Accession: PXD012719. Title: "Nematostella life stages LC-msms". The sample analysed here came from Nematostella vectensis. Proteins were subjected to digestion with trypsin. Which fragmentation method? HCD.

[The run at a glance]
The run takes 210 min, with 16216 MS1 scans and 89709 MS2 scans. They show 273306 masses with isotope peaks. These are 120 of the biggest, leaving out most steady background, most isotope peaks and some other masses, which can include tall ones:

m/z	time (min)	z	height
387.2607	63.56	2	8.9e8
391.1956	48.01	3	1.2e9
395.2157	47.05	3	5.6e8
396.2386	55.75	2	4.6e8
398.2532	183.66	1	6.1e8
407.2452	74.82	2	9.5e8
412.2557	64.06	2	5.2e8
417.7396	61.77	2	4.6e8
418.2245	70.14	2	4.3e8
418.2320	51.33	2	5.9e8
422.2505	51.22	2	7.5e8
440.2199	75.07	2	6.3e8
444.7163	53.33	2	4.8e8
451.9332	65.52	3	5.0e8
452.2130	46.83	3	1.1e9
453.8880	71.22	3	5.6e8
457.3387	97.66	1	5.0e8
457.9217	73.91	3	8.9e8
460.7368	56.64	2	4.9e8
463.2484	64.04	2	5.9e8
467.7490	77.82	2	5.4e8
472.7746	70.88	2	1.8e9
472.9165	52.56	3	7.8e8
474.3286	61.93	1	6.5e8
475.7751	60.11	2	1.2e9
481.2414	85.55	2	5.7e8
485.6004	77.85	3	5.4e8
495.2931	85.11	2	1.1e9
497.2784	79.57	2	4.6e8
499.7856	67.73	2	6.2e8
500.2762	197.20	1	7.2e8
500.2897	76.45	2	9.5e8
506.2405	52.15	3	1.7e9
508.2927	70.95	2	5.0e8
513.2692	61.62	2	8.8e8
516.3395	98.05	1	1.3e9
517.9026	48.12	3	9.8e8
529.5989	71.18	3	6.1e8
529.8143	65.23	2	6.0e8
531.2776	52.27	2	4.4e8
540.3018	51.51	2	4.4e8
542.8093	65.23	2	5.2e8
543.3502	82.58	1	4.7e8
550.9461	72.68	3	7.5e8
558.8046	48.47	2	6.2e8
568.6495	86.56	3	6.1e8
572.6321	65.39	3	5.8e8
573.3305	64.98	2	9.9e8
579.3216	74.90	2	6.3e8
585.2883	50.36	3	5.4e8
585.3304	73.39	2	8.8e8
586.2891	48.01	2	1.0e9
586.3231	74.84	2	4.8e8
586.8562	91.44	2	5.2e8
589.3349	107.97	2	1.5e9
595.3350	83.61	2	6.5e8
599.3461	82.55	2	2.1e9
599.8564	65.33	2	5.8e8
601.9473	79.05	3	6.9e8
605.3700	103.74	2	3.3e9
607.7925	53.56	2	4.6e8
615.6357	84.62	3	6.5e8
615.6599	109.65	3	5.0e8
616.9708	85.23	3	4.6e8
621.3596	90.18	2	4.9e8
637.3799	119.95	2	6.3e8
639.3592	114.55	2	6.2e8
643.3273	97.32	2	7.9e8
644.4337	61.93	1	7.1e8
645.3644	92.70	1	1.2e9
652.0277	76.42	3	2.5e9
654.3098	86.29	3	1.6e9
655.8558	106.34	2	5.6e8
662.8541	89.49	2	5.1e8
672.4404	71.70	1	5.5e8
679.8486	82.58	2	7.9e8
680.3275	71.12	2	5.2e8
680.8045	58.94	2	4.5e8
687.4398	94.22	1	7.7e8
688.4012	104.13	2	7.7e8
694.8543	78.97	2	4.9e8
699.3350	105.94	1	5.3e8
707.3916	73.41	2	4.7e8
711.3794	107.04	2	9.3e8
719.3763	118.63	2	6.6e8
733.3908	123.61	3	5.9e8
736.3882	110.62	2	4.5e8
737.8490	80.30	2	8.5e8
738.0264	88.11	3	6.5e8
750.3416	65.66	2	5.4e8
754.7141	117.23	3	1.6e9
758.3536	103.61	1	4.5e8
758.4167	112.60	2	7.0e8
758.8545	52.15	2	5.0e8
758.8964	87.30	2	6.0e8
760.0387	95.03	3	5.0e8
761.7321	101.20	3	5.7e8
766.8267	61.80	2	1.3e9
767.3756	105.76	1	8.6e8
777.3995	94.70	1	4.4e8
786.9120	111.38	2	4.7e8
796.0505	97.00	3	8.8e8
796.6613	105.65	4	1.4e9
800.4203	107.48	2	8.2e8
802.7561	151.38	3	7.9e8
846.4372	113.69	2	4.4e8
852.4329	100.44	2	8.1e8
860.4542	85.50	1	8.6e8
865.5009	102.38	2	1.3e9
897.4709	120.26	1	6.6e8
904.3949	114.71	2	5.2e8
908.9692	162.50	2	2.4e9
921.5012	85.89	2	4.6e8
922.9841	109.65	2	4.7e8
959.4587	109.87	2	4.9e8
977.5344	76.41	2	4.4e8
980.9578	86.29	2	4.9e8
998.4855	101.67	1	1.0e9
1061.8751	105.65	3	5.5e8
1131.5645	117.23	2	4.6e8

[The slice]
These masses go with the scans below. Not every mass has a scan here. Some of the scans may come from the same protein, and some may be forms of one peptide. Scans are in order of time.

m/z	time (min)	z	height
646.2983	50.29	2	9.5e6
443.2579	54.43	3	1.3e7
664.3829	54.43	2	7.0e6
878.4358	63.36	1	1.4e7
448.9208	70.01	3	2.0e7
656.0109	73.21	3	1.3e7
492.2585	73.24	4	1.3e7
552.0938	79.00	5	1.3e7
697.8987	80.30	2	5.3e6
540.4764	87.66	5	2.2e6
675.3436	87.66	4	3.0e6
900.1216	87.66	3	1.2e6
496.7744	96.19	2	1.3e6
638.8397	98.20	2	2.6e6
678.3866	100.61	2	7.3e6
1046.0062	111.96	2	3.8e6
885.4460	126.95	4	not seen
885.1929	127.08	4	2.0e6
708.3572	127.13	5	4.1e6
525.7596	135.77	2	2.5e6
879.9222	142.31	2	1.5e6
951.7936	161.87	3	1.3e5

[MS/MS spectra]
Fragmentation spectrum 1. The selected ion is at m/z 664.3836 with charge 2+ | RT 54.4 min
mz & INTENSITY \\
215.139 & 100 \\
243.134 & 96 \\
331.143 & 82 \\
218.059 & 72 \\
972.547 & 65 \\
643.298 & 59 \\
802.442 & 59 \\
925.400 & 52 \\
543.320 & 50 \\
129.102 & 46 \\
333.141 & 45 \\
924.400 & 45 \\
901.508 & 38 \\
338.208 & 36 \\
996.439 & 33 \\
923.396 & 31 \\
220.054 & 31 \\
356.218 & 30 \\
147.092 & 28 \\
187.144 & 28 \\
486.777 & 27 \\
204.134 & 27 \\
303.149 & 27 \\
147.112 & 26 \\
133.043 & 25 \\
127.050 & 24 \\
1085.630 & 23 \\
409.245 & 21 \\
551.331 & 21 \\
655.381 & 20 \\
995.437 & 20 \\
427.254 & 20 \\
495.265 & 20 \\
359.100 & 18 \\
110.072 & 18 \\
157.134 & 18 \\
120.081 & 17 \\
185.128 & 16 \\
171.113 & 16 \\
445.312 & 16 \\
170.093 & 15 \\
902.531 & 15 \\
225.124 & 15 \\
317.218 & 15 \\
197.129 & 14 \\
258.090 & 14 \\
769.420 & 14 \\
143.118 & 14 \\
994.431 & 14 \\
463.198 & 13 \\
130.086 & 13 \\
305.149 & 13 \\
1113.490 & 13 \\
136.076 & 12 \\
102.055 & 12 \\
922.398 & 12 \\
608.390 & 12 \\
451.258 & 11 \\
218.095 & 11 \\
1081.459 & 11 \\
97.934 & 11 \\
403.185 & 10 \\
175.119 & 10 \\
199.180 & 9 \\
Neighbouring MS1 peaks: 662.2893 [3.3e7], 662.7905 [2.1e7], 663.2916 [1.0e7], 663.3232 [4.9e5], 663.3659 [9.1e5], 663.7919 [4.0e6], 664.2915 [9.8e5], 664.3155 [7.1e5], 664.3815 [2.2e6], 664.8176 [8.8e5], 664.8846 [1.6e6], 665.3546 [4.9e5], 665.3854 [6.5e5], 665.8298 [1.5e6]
Top candidate: EIIAVNQDKLGK
Posterior probability: 99%
Competing matches: none in contention
From: alpha-galactosidase (NEMVEDRAFT_v1g220553, A7T0R0)
Matched peaks: 102.055 a1 | 129.102 y1-H2O | 130.086 y1-NH3 | 143.118 internal-AV-CO | 147.112 y1 | 157.134 internal-IA-CO | 171.113 internal-AV | 185.128 internal-IA | 204.134 y2 | 215.139 a2 | 225.124 b2-H2O | 243.134 b2 | 317.218 y3 | 338.208 b3-H2O | 356.218 b3 | 409.245 b4-H2O | 427.254 b4 | 445.312 y4 | 451.258 y8 2+ | 486.777 y9 2+ | 543.320 y10 2+ | 655.381 p-H2O 2+ | 802.442 y7 | 901.508 y8 | 972.547 y9 | 1085.630 y10

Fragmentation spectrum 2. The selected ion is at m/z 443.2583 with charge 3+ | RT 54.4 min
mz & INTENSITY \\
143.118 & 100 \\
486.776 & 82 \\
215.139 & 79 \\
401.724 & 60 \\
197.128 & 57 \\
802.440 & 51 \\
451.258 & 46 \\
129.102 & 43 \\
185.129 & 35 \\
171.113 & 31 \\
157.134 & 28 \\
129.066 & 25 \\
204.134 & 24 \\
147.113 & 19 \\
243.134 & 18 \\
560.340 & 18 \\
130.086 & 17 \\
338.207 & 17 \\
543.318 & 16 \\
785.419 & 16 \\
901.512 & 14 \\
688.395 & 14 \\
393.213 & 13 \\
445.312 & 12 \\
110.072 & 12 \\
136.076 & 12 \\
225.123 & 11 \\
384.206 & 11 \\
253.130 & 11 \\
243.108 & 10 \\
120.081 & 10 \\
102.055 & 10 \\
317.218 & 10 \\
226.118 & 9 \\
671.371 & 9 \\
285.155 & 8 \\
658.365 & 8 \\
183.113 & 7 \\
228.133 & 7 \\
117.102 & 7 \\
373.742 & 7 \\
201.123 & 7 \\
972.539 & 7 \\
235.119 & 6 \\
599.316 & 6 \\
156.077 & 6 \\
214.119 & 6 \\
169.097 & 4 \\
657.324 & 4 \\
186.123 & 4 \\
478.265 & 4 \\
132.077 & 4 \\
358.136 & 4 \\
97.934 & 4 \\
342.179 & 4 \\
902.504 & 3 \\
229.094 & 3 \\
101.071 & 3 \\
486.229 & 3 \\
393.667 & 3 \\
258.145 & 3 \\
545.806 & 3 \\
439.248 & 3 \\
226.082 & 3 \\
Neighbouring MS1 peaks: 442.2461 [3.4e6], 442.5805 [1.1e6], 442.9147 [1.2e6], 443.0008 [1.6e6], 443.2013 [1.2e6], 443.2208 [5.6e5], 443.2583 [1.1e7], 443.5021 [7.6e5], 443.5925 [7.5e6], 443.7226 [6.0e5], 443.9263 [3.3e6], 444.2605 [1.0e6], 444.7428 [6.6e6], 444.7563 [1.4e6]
Same neutral mass as scan 1, at another charge and at about the same time. Shared peaks include that scan's y3, y4, y7, y8, y8 2+, y9, y9 2+ and y10 2+.
Top candidate: EIIAVNQDKLGK
Posterior probability: 99%
Competing matches: none in contention
From: alpha-galactosidase (NEMVEDRAFT_v1g220553, A7T0R0)
Matched peaks: 101.071 imm Q | 102.055 a1 | 129.102 y1-H2O | 130.086 y1-NH3 | 143.118 internal-AV-CO | 147.113 y1 | 157.134 internal-IA-CO | 171.113 internal-AV | 185.129 internal-IA | 186.123 y2-H2O | 204.134 y2 | 214.119 internal-VN | 215.139 a2 | 225.123 b2-H2O | 243.108 internal-NQ | 243.134 b2 | 285.155 internal-AVN | 317.218 y3 | 338.207 b3-H2O | 342.179 internal-VNQ | 358.136 internal-NQD | 393.213 y7-NH3 2+ | 401.724 y7 2+ | 445.312 y4 | 451.258 y8 2+ | 478.265 y9-NH3 2+ | 486.229 internal-NQDK | 486.776 y9 2+ | 543.318 y10 2+ | 560.340 y5 | 671.371 y6-NH3 | 688.395 y6 | 785.419 y7-NH3 | 802.440 y7 | 901.512 y8 | 972.539 y9

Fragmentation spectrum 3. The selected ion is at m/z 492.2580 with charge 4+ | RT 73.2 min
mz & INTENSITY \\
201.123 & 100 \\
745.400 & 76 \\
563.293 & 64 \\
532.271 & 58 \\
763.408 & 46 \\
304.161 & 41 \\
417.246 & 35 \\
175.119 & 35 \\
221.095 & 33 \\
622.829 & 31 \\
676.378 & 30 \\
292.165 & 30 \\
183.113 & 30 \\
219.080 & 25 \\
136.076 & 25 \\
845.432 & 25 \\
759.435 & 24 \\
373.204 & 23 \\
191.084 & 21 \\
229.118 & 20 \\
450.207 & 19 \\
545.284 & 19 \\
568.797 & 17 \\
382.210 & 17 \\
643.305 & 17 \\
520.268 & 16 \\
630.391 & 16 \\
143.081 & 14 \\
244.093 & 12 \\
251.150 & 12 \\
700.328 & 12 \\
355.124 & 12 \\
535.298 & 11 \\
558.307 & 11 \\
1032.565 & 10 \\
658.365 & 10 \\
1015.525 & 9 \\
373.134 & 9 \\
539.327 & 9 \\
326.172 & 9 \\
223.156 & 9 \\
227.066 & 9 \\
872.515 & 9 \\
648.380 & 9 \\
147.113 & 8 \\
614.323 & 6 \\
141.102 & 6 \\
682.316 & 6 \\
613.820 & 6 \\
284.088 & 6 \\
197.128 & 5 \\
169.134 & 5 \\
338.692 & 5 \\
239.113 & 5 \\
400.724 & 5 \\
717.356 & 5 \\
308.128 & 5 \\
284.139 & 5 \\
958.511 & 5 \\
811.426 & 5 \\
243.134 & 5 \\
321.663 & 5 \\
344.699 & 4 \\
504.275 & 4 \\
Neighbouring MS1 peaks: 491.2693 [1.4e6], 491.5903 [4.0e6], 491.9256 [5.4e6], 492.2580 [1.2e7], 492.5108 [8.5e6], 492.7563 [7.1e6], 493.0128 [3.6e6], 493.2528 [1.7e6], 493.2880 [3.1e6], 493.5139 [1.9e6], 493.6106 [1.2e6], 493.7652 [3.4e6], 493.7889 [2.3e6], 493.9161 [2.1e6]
Top candidate: YKPWVHPVELGQDIER
Posterior probability: 99%
Competing matches: none in contention
From: Glutathione peroxidase (NEMVEDRAFT_v1g81388, A7RH42)
Matched peaks: 136.076 imm Y | 175.119 y1 | 292.165 b2 | 304.161 y2 | 321.663 y5-H2O 2+ | 326.172 internal-PVE | 417.246 y3 | 504.275 b8 2+ | 520.268 internal-PWVH | 532.271 y4 | 568.797 b9 2+ | 643.305 y5-NH3 | 700.328 y6-NH3 | 717.356 y6 | 811.426 b6

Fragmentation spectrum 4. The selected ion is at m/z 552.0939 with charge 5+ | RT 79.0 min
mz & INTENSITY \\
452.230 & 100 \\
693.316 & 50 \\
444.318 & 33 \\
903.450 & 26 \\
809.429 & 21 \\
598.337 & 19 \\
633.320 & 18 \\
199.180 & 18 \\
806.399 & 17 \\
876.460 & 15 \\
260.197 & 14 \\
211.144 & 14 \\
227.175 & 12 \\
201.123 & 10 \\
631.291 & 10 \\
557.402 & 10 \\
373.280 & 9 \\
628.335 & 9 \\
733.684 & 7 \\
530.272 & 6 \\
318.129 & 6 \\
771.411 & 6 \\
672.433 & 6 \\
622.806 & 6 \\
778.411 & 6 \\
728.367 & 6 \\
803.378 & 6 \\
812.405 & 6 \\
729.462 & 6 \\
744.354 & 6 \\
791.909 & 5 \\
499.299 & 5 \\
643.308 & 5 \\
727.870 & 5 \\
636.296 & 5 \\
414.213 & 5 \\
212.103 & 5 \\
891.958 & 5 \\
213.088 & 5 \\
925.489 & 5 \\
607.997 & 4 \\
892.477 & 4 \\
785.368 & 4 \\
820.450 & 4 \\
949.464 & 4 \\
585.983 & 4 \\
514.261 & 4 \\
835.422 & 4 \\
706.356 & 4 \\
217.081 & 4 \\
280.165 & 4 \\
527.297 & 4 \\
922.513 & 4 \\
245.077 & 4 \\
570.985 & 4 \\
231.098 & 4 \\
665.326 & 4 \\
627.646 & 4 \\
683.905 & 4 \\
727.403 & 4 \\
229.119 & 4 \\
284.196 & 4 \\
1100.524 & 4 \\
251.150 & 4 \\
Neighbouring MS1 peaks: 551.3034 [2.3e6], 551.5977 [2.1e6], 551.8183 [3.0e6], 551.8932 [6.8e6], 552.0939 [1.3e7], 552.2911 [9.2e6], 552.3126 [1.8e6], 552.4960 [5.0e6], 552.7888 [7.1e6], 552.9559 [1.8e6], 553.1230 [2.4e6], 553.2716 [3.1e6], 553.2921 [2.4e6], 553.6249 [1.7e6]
Top candidate: IREDETKEDKPIQSLDEGDIALLK with an M+1 precursor
Posterior probability: 99%
Competing matches: none in contention
From: 26S proteasome regulatory subunit 7 (NEMVEDRAFT_v1g189255, A7SFJ3)
Matched peaks: 260.197 y2 | 373.280 y3 | 444.318 y4 | 514.261 b4 | 557.402 y5 | 622.806 b10 2+ | 633.320 b16 3+ | 643.308 b5 | 672.433 y6 | 727.870 b12 2+ | 728.367 b12 2+ iso1 | 729.462 y7 | 733.684 b19 3+ | 744.354 b6 | 791.909 b13 2+ | 835.422 b14 2+ | 891.958 b15 2+ | 949.464 b16 2+

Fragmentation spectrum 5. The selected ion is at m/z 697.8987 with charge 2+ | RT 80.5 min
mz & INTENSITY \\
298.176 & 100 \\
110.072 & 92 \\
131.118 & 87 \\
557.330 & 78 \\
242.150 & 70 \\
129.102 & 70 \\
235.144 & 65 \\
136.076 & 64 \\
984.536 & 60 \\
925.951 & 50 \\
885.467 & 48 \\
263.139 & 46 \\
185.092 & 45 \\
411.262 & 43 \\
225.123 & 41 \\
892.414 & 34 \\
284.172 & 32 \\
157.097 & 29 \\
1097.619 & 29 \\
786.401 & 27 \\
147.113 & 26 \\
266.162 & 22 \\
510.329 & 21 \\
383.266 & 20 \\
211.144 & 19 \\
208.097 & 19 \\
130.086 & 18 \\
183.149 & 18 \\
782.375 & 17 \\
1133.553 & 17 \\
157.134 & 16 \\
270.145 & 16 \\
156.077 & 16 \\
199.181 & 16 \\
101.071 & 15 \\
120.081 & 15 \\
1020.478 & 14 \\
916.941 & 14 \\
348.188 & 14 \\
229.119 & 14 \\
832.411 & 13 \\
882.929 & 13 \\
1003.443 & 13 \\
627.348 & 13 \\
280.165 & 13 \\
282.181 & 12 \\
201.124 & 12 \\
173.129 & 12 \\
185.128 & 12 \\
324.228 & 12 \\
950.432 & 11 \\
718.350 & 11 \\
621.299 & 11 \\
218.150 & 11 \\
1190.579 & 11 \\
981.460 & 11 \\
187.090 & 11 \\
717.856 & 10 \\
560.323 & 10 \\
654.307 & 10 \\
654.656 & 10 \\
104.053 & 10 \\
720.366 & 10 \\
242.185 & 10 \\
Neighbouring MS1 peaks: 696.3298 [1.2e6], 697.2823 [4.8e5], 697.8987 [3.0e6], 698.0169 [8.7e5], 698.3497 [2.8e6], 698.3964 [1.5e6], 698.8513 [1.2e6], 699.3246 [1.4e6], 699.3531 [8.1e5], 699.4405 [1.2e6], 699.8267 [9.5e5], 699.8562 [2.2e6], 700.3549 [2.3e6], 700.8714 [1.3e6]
Top candidate: SPIIVVNDPEIAK
Posterior probability: 99%
Competing matches: none in contention
From: Uncharacterized protein (NEMVEDRAFT_v1g207264, A7S5U7)
Matched peaks: 129.102 y1-H2O | 130.086 y1-NH3 | 147.113 y1 | 157.097 a2 | 185.092 b2 | 201.124 y2-NH3 | 218.150 y2 | 280.165 b3-H2O | 298.176 b3 | 324.228 internal-PII | 383.266 a4 | 411.262 b4 | 510.329 b5 | 557.330 y5 | 786.401 y7 | 885.467 y8 | 984.536 y9 | 1097.619 y10

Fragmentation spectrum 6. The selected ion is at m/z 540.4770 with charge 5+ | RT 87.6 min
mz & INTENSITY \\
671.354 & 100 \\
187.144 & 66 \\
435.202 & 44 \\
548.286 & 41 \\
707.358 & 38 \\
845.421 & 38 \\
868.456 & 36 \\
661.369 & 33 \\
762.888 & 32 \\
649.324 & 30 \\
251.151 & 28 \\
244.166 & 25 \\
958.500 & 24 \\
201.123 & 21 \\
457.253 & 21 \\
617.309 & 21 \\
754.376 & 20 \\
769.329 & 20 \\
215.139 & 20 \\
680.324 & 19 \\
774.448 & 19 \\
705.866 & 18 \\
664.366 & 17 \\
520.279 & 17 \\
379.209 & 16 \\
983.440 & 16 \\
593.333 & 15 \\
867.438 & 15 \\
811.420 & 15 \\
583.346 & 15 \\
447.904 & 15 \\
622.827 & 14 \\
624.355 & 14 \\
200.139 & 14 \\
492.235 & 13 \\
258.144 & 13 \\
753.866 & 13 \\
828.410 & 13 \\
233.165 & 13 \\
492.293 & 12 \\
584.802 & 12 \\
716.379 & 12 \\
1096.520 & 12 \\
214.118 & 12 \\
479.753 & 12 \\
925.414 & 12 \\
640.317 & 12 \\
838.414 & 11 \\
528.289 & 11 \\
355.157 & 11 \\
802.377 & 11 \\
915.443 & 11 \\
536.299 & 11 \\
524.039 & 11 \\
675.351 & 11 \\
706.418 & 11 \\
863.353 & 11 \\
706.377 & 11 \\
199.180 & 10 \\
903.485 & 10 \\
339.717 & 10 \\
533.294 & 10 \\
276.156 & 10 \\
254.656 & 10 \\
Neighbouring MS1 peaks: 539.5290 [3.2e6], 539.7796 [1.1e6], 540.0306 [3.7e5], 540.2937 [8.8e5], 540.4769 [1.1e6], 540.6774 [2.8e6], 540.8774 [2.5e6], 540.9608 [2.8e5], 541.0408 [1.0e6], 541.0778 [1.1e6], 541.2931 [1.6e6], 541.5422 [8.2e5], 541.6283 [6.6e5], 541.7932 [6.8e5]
Top candidate: TLIHQLYSSMNIEEHQLQKEEK
Posterior probability: 99%
Competing matches: none in contention
From: Calcium uniporter protein (NEMVEDRAFT_v1g227549, A7SWC7)
Matched peaks: 187.144 a2 | 215.139 b2 | 258.144 y2-H2O | 276.156 y2 | 379.209 y6-NH3 2+ | 492.293 internal-LIHQ | 520.279 y8 2+ | 533.294 y4 | 584.802 y9 2+ | 593.333 b5 | 640.317 y10-H2O 2+ | 649.324 y10 2+ | 705.866 y11 2+ | 706.418 b6 | 754.376 y12-NH3 2+ | 762.888 y12 2+ | 774.448 y6 | 828.410 y13 2+ | 915.443 y15 2+

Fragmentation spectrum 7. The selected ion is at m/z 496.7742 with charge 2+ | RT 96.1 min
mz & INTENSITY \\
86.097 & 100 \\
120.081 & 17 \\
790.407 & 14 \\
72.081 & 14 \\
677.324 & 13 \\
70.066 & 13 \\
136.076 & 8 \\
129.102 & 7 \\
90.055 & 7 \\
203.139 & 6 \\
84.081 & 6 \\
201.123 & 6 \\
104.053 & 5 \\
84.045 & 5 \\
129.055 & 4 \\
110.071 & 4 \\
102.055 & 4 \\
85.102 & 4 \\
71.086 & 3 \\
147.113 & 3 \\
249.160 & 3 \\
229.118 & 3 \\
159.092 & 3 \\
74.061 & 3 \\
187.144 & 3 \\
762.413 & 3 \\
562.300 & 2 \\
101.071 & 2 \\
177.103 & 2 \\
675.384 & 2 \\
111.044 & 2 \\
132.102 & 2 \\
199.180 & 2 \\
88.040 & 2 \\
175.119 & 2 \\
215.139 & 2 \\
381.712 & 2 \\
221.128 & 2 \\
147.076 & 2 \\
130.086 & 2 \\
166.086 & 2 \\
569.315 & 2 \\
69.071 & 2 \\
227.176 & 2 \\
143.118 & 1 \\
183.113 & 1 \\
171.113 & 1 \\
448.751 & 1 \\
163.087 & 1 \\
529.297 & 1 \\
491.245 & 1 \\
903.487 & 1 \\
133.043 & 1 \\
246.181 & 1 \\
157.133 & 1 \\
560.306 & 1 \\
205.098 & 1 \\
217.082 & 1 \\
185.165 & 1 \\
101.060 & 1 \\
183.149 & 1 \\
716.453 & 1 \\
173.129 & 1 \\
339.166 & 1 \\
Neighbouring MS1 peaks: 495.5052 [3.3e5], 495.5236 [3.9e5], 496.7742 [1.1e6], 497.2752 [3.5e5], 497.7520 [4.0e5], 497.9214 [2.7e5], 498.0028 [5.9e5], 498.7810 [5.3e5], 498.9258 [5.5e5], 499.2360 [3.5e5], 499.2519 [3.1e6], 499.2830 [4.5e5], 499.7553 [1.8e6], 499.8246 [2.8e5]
Top candidate: DIRYELLA
Posterior probability: 80%
Competing matches: none of these [20%]
From: 26S proteasome regulatory subunit 7 (NEMVEDRAFT_v1g189255, A7SFJ3), if the peptide is right
Matched peaks: 84.045 imm E-H2O | 86.097 imm L/I | 88.040 a1 | 90.055 y1 | 102.055 imm E | 136.076 imm Y | 199.180 internal-LL-CO | 201.123 a2 | 203.139 y2 | 227.176 internal-LL | 229.118 b2 | 339.166 b5 2+ | 562.300 internal-IRYE | 677.324 b5 | 762.413 a6 | 790.407 b6 | 903.487 b7

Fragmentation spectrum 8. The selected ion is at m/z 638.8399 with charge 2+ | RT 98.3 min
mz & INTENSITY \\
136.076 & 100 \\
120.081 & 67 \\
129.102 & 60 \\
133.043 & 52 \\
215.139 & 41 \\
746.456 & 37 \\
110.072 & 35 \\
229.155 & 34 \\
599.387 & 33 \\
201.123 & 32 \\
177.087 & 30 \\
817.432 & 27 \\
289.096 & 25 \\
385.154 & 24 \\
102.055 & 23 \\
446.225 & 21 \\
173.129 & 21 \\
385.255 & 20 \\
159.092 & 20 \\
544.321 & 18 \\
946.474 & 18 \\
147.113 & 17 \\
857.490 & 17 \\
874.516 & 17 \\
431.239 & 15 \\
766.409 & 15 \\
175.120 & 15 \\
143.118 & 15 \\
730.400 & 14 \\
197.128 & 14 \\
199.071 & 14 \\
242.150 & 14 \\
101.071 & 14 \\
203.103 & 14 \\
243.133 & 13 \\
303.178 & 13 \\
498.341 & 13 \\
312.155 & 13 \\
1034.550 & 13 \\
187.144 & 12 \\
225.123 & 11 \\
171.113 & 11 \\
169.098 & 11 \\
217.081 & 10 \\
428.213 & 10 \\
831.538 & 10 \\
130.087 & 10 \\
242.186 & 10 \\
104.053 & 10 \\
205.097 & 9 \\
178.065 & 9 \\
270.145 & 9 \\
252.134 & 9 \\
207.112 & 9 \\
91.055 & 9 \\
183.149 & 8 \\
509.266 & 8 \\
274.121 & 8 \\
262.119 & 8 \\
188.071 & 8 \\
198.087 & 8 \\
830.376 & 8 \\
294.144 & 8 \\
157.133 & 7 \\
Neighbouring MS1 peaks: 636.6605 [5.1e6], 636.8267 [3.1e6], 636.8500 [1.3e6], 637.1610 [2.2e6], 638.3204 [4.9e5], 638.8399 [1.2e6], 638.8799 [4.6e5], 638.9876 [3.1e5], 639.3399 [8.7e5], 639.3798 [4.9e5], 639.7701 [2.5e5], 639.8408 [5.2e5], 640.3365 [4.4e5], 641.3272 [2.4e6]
Top candidate: ELC[Carbamidomethyl]QFTLRPL
Posterior probability: 99%
Competing matches: none in contention
From: Calcium uniporter protein (NEMVEDRAFT_v1g227549, A7SWC7)
Matched peaks: 101.071 imm Q | 102.055 a1 | 120.081 imm F | 133.043 imm C(cam) | 215.139 a2 | 225.123 b2-H2O | 229.155 y2 | 243.133 b2 | 385.154 b3-H2O | 385.255 y3 | 498.341 y4 | 509.266 y8-NH3 2+ | 599.387 y5 | 746.456 y6 | 857.490 y7-NH3 | 874.516 y7 | 1034.550 y8

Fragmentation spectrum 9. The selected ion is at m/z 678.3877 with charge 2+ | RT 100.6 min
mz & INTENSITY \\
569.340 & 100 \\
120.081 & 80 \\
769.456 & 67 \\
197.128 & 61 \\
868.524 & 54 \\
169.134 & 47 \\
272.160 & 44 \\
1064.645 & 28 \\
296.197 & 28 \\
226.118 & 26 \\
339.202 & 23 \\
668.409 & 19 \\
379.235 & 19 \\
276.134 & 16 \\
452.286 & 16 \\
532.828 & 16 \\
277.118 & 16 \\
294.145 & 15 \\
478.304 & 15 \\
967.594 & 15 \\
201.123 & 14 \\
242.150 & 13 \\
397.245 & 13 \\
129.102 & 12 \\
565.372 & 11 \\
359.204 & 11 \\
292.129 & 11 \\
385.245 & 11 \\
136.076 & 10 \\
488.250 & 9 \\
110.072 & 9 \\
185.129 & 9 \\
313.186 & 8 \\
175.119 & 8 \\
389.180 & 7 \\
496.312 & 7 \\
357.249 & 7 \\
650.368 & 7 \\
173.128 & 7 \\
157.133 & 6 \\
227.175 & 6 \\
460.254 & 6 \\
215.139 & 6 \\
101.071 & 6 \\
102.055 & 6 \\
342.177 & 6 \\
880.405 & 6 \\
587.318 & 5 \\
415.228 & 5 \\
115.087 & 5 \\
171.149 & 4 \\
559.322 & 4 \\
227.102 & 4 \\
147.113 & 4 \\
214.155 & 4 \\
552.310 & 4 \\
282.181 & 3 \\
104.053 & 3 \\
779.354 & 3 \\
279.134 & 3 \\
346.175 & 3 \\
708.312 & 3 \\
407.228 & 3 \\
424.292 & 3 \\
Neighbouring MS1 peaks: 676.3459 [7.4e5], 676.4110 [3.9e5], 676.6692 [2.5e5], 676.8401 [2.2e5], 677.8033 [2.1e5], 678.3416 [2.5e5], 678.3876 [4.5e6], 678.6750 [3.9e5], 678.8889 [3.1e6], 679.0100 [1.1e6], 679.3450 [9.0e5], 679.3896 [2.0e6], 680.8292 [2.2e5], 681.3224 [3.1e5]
Top candidate: SGFPVVTVPLPSR
Posterior probability: 99%
Competing matches: none in contention
From: Calcium uniporter protein (NEMVEDRAFT_v1g227549, A7SWC7)
Matched peaks: 120.081 imm F | 169.134 internal-PV-CO | 173.128 internal-VT-CO | 175.119 y1 | 197.128 internal-PV | 201.123 internal-VT | 292.129 b3 | 296.197 internal-PVV | 342.177 y3-NH3 | 359.204 y3 | 389.180 b4 | 397.245 internal-PVVT | 460.254 a5 | 488.250 b5 | 496.312 internal-PVVTV | 532.828 y10 2+ | 552.310 y5-NH3 | 559.322 a6 | 569.340 y5 | 587.318 b6 | 668.409 y6 | 769.456 y7 | 868.524 y8 | 967.594 y9 | 1064.645 y10

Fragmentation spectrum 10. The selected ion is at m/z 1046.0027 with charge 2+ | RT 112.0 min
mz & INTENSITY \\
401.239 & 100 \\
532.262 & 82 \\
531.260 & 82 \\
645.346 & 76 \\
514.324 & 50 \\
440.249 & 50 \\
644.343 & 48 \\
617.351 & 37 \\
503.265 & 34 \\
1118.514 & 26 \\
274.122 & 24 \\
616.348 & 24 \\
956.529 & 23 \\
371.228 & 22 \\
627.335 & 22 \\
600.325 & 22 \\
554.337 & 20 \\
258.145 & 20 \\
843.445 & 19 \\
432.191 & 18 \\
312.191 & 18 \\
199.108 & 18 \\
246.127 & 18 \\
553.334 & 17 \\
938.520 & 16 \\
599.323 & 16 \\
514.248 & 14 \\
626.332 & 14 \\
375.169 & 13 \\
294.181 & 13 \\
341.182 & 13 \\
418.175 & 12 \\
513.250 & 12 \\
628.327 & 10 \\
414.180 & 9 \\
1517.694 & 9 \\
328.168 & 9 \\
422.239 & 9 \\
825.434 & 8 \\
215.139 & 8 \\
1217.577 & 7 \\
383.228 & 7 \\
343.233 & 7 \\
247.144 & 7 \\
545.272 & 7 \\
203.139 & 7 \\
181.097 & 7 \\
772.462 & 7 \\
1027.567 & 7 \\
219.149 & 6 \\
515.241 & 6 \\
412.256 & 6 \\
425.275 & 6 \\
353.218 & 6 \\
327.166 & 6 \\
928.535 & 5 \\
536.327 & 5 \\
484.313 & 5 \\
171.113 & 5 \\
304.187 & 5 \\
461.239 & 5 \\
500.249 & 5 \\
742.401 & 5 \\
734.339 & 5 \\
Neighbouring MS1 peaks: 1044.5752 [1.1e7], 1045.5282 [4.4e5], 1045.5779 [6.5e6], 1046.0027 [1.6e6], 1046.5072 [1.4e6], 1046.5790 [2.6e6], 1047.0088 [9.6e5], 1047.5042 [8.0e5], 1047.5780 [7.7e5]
Top candidate: FVVDLGDQVAPTDIEEGMR
Posterior probability: 90%
Competing matches: none in contention
From: 26S proteasome regulatory subunit 7 (NEMVEDRAFT_v1g189255, A7SFJ3)
Matched peaks: 219.149 a2 | 247.144 b2 | 461.239 b4 | 515.241 y9-H2O 2+ | 1118.514 y10 | 1217.577 y11 | 1517.694 y14

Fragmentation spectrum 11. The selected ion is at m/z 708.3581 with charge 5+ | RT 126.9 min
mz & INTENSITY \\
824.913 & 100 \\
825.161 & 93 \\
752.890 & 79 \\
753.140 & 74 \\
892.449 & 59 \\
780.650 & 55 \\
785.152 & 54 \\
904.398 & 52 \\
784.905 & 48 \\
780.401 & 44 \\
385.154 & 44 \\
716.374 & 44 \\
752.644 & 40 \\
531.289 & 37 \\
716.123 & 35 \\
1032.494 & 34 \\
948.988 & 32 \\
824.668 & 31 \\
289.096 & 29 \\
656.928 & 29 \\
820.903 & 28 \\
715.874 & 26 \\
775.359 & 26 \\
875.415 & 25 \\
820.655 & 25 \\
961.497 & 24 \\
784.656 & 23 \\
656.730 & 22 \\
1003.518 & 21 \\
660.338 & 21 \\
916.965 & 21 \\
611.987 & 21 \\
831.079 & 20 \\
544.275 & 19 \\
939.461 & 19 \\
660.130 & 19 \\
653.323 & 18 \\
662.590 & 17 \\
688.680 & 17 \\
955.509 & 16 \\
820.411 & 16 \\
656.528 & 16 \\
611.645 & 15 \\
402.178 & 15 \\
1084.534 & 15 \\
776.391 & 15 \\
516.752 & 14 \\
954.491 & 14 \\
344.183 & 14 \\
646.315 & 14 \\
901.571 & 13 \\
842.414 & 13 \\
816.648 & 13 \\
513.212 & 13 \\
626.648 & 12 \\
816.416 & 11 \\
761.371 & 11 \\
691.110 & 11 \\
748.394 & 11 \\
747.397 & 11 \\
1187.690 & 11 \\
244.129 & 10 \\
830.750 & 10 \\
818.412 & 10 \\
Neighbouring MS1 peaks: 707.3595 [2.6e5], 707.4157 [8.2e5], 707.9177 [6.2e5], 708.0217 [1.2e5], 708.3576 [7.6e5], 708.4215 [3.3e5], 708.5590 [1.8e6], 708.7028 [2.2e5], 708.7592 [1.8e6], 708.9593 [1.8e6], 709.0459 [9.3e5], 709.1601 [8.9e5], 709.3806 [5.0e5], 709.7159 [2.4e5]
Top candidate: ELC[Carbamidomethyl]QFTLRPLSESVKDFIENVKEEDGGIER
Posterior probability: 90%
Competing matches: none in contention
From: Calcium uniporter protein (NEMVEDRAFT_v1g227549, A7SWC7)
Matched peaks: 385.154 b3-H2O | 513.212 b4-H2O | 516.752 y9 2+ | 531.289 y5 | 626.648 y16 3+ | 646.315 y6 | 688.680 y18 3+ | 775.359 y7 | 830.750 y22 3+ | 831.079 y22 3+ iso1 | 875.415 y15 2+ | 904.398 y8 | 939.461 y16 2+ | 1032.494 y9

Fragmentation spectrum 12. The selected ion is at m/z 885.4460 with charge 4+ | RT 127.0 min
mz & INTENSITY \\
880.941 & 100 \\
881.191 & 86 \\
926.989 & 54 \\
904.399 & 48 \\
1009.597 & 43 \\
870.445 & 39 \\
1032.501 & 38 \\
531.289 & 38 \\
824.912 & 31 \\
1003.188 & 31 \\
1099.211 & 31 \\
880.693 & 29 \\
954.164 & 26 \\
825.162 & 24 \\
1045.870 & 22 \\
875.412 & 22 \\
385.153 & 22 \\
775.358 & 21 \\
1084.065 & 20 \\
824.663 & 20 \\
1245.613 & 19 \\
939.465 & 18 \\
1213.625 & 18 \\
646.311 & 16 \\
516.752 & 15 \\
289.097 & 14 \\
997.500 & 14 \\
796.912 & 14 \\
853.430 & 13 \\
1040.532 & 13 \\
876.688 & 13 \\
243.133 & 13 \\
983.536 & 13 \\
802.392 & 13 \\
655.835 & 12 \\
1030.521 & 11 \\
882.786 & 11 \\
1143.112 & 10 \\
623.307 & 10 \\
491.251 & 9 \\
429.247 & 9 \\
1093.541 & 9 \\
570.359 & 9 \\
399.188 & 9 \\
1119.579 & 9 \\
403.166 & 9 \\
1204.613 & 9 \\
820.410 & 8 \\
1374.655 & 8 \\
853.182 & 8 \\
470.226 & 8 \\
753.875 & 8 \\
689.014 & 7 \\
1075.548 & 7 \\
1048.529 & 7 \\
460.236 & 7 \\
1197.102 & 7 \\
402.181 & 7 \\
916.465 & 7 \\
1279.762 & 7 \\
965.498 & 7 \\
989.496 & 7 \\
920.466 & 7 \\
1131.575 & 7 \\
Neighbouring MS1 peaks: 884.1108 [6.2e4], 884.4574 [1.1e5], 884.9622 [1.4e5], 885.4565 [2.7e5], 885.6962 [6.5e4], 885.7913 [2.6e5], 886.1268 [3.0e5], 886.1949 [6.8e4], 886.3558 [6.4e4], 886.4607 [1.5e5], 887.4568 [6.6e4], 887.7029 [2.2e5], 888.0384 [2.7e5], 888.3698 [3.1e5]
Top candidate: ELC[Carbamidomethyl]QFTLRPLSESVKDFIENVKEEDGGIER with an M+1 precursor
Posterior probability: 99%
Competing matches: none in contention
From: Calcium uniporter protein (NEMVEDRAFT_v1g227549, A7SWC7)
Matched peaks: 243.133 b2 | 289.097 internal-C[Carbamidomethyl]Q | 385.153 b3-H2O | 402.181 internal-LC[Carbamidomethyl]Q | 403.166 b3 | 516.752 y9 2+ | 531.289 y5 | 623.307 y11 2+ | 646.311 y6 | 775.358 y7 | 824.663 y28 4+ | 824.912 y28 4+ iso1 | 825.162 y28 4+ iso2 | 875.412 y15 2+ | 880.693 p-H2O 4+ | 880.941 p-NH3 4+ | 881.191 p-NH3 4+ iso1 | 882.786 y23 3+ | 904.399 y8 | 920.466 y24 3+ | 939.465 y16 2+ | 954.164 y25 3+ | 1003.188 y26 3+ | 1030.521 b8-H2O | 1032.501 y9 | 1045.870 y27 3+ | 1048.529 b8 | 1099.211 y28 3+ | 1131.575 y10 | 1197.102 y21 2+ | 1245.613 y11 | 1374.655 y12

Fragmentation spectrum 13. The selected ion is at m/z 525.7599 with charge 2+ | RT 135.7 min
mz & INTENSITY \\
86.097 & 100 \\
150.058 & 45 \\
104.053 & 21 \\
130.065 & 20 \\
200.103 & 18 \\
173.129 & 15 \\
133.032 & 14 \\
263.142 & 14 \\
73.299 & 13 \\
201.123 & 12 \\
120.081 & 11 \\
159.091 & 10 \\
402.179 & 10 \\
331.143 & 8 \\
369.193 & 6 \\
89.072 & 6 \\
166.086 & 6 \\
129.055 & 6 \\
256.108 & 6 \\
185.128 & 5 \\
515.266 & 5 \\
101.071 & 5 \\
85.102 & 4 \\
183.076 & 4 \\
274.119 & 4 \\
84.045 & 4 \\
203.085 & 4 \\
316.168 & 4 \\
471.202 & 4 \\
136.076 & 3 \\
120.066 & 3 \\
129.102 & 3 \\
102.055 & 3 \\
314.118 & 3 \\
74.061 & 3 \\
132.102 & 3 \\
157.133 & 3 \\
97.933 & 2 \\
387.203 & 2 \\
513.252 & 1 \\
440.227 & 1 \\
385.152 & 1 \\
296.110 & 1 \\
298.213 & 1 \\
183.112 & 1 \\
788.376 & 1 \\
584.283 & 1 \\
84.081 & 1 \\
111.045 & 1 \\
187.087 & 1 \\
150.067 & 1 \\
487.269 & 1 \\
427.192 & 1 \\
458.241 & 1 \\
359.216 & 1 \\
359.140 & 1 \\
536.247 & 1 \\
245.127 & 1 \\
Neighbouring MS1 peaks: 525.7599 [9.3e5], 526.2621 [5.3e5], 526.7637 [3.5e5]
Top candidate: AQMAIWSIM
Posterior probability: 99%
Competing matches: none in contention
From: alpha-galactosidase (NEMVEDRAFT_v1g220553, A7T0R0)
Matched peaks: 84.045 imm Q-NH3 | 86.097 imm L/I | 101.071 imm Q | 104.053 imm M | 150.058 y1 | 157.133 internal-AI-CO | 159.091 imm W | 173.129 internal-SI-CO | 183.076 b2-NH3 | 183.112 internal-SI-H2O | 185.128 internal-AI | 200.103 b2 | 201.123 internal-SI | 203.085 internal-MA | 256.108 internal-WS-H2O | 263.142 y2 | 274.119 internal-WS | 314.118 b3-NH3 | 316.168 internal-MAI | 331.143 b3 | 369.193 internal-IWS-H2O | 385.152 b4-NH3 | 387.203 internal-IWS | 402.179 b4 | 458.241 internal-AIWS | 487.269 a5 | 515.266 b5 | 788.376 b7

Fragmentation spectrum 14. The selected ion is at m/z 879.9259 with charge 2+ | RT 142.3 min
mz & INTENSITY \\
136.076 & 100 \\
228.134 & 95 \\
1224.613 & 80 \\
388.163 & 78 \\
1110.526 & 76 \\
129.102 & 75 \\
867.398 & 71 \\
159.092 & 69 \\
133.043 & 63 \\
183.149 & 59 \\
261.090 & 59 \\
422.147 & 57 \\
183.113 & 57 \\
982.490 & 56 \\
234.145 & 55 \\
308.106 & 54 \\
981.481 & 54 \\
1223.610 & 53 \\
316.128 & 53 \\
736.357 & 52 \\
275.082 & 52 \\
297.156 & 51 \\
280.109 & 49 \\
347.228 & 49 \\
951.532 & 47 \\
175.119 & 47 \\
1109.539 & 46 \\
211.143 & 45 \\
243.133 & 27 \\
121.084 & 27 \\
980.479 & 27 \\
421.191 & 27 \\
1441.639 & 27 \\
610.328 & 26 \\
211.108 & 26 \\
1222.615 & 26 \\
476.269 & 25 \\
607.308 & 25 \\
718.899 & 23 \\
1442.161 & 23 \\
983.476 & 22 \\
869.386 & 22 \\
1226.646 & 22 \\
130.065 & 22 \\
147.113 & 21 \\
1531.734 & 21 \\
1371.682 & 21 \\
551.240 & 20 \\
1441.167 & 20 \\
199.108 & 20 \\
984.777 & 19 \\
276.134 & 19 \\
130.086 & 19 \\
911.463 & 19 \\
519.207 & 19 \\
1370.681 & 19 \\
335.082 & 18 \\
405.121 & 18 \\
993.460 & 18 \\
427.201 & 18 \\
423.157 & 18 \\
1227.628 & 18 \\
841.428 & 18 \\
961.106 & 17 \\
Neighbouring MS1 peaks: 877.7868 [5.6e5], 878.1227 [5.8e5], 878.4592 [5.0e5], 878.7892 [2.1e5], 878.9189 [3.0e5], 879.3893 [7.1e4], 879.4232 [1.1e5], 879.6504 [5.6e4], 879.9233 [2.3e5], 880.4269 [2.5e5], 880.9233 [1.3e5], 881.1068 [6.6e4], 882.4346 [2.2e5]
Top candidate: LNC[Carbamidomethyl]FLELMEMELSK with an M+2 precursor
Posterior probability: 99%
Competing matches: none in contention
From: Ars2/serrate-like protein (NEMVEDRAFT_v1g239938, A7RQB5)
Matched peaks: 129.102 y1-H2O | 130.086 y1-NH3 | 133.043 imm C(cam) | 147.113 y1 | 211.108 b2-NH3 | 228.134 b2 | 234.145 y2 | 347.228 y3 | 388.163 b3 | 421.191 internal-C[Carbamidomethyl]FL | 422.147 internal-NC[Carbamidomethyl]F | 476.269 y4 | 607.308 y5 | 736.357 y6 | 867.398 y7 | 980.479 y8 | 981.481 y8 iso1 | 982.490 y8 iso2 | 1109.539 y9 | 1222.615 y10 | 1223.610 y10 iso1 | 1224.613 y10 iso2

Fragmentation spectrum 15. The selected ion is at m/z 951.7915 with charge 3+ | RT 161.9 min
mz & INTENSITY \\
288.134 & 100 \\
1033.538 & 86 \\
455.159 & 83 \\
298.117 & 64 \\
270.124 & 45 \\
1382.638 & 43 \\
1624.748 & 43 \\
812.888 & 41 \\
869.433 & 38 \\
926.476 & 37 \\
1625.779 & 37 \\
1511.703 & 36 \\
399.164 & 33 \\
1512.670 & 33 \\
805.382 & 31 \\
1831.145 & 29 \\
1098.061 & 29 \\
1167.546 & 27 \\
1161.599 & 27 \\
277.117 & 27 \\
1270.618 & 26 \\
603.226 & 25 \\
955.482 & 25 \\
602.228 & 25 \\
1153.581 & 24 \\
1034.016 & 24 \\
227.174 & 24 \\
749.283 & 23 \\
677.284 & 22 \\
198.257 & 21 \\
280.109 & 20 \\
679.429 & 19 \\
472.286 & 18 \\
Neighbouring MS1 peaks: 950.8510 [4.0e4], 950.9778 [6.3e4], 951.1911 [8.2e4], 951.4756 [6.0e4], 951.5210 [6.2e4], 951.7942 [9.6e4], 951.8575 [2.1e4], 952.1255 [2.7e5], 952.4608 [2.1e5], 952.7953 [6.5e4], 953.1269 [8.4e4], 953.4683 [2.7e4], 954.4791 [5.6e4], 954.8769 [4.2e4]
Top candidate: EWTDQETLLLLEGMELFKDDWNK
Posterior probability: 90%
Competing matches: none in contention
From: SWI/SNF complex subunit SMARCC2 (NEMVEDRAFT_v1g30373, A7RGR1)
Matched peaks: 227.174 internal-LL | 288.134 a2 | 298.117 b2-H2O | 399.164 b3-H2O | 677.284 y5 | 805.382 y6 | 812.888 y13 2+ | 869.433 y14 2+ | 1161.599 y19 2+ | 1382.638 y11 | 1511.703 y12 | 1624.748 y13

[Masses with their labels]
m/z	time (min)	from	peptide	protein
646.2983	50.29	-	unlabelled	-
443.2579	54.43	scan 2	EIIAVNQDKLGK	alpha-galactosidase (A7T0R0)
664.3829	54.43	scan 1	EIIAVNQDKLGK	alpha-galactosidase (A7T0R0)
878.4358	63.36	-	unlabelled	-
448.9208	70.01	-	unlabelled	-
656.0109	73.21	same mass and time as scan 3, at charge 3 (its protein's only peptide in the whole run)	YKPWVHPVELGQDIER	Glutathione peroxidase (A7RH42) (rests on one peptide)
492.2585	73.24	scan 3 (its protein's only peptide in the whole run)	YKPWVHPVELGQDIER	Glutathione peroxidase (A7RH42) (rests on one peptide)
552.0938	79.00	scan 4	IREDETKEDKPIQSLDEGDIALLK with an M+1 precursor	26S proteasome regulatory subunit 7 (A7SFJ3)
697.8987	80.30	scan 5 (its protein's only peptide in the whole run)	SPIIVVNDPEIAK	Uncharacterized protein (A7S5U7) (rests on one peptide)
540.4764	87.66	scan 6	TLIHQLYSSMNIEEHQLQKEEK	Calcium uniporter protein (A7SWC7)
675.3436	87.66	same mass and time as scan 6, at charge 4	TLIHQLYSSMNIEEHQLQKEEK	Calcium uniporter protein (A7SWC7)
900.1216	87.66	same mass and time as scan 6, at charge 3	TLIHQLYSSMNIEEHQLQKEEK	Calcium uniporter protein (A7SWC7)
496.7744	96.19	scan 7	DIRYELLA (uncertain)	26S proteasome regulatory subunit 7 (A7SFJ3), if the peptide is right
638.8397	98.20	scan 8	ELC[Carbamidomethyl]QFTLRPL	Calcium uniporter protein (A7SWC7)
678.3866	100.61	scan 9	SGFPVVTVPLPSR	Calcium uniporter protein (A7SWC7)
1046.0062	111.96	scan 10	FVVDLGDQVAPTDIEEGMR	26S proteasome regulatory subunit 7 (A7SFJ3)
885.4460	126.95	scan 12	ELC[Carbamidomethyl]QFTLRPLSESVKDFIENVKEEDGGIER with an M+1 precursor	Calcium uniporter protein (A7SWC7)
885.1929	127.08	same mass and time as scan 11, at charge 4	ELC[Carbamidomethyl]QFTLRPLSESVKDFIENVKEEDGGIER	Calcium uniporter protein (A7SWC7)
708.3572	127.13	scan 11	ELC[Carbamidomethyl]QFTLRPLSESVKDFIENVKEEDGGIER	Calcium uniporter protein (A7SWC7)
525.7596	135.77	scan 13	AQMAIWSIM	alpha-galactosidase (A7T0R0)
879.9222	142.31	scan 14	LNC[Carbamidomethyl]FLELMEMELSK with an M+2 precursor	Ars2/serrate-like protein (A7RQB5)
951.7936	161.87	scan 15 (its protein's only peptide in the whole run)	EWTDQETLLLLEGMELFKDDWNK	SWI/SNF complex subunit SMARCC2 (A7RGR1) (rests on one peptide)

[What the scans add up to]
- Scans 1, 2 and 13: 2 peptides of alpha-galactosidase (NEMVEDRAFT_v1g220553, A7T0R0). These scans cover residues 68-76 and 90-101 of its 190 residues.
- Scans 4 and 10: 2 peptides of 26S proteasome regulatory subunit 7 (NEMVEDRAFT_v1g189255, A7SFJ3). These scans cover residues 12-35 and 122-140 of its 434 residues. Scan 7 may belong here too.
- Scans 6, 8, 9, 11 and 12: 4 peptides of Calcium uniporter protein (NEMVEDRAFT_v1g227549, A7SWC7). These scans cover residues 55-67, 69-98 and 155-176 of its 327 residues.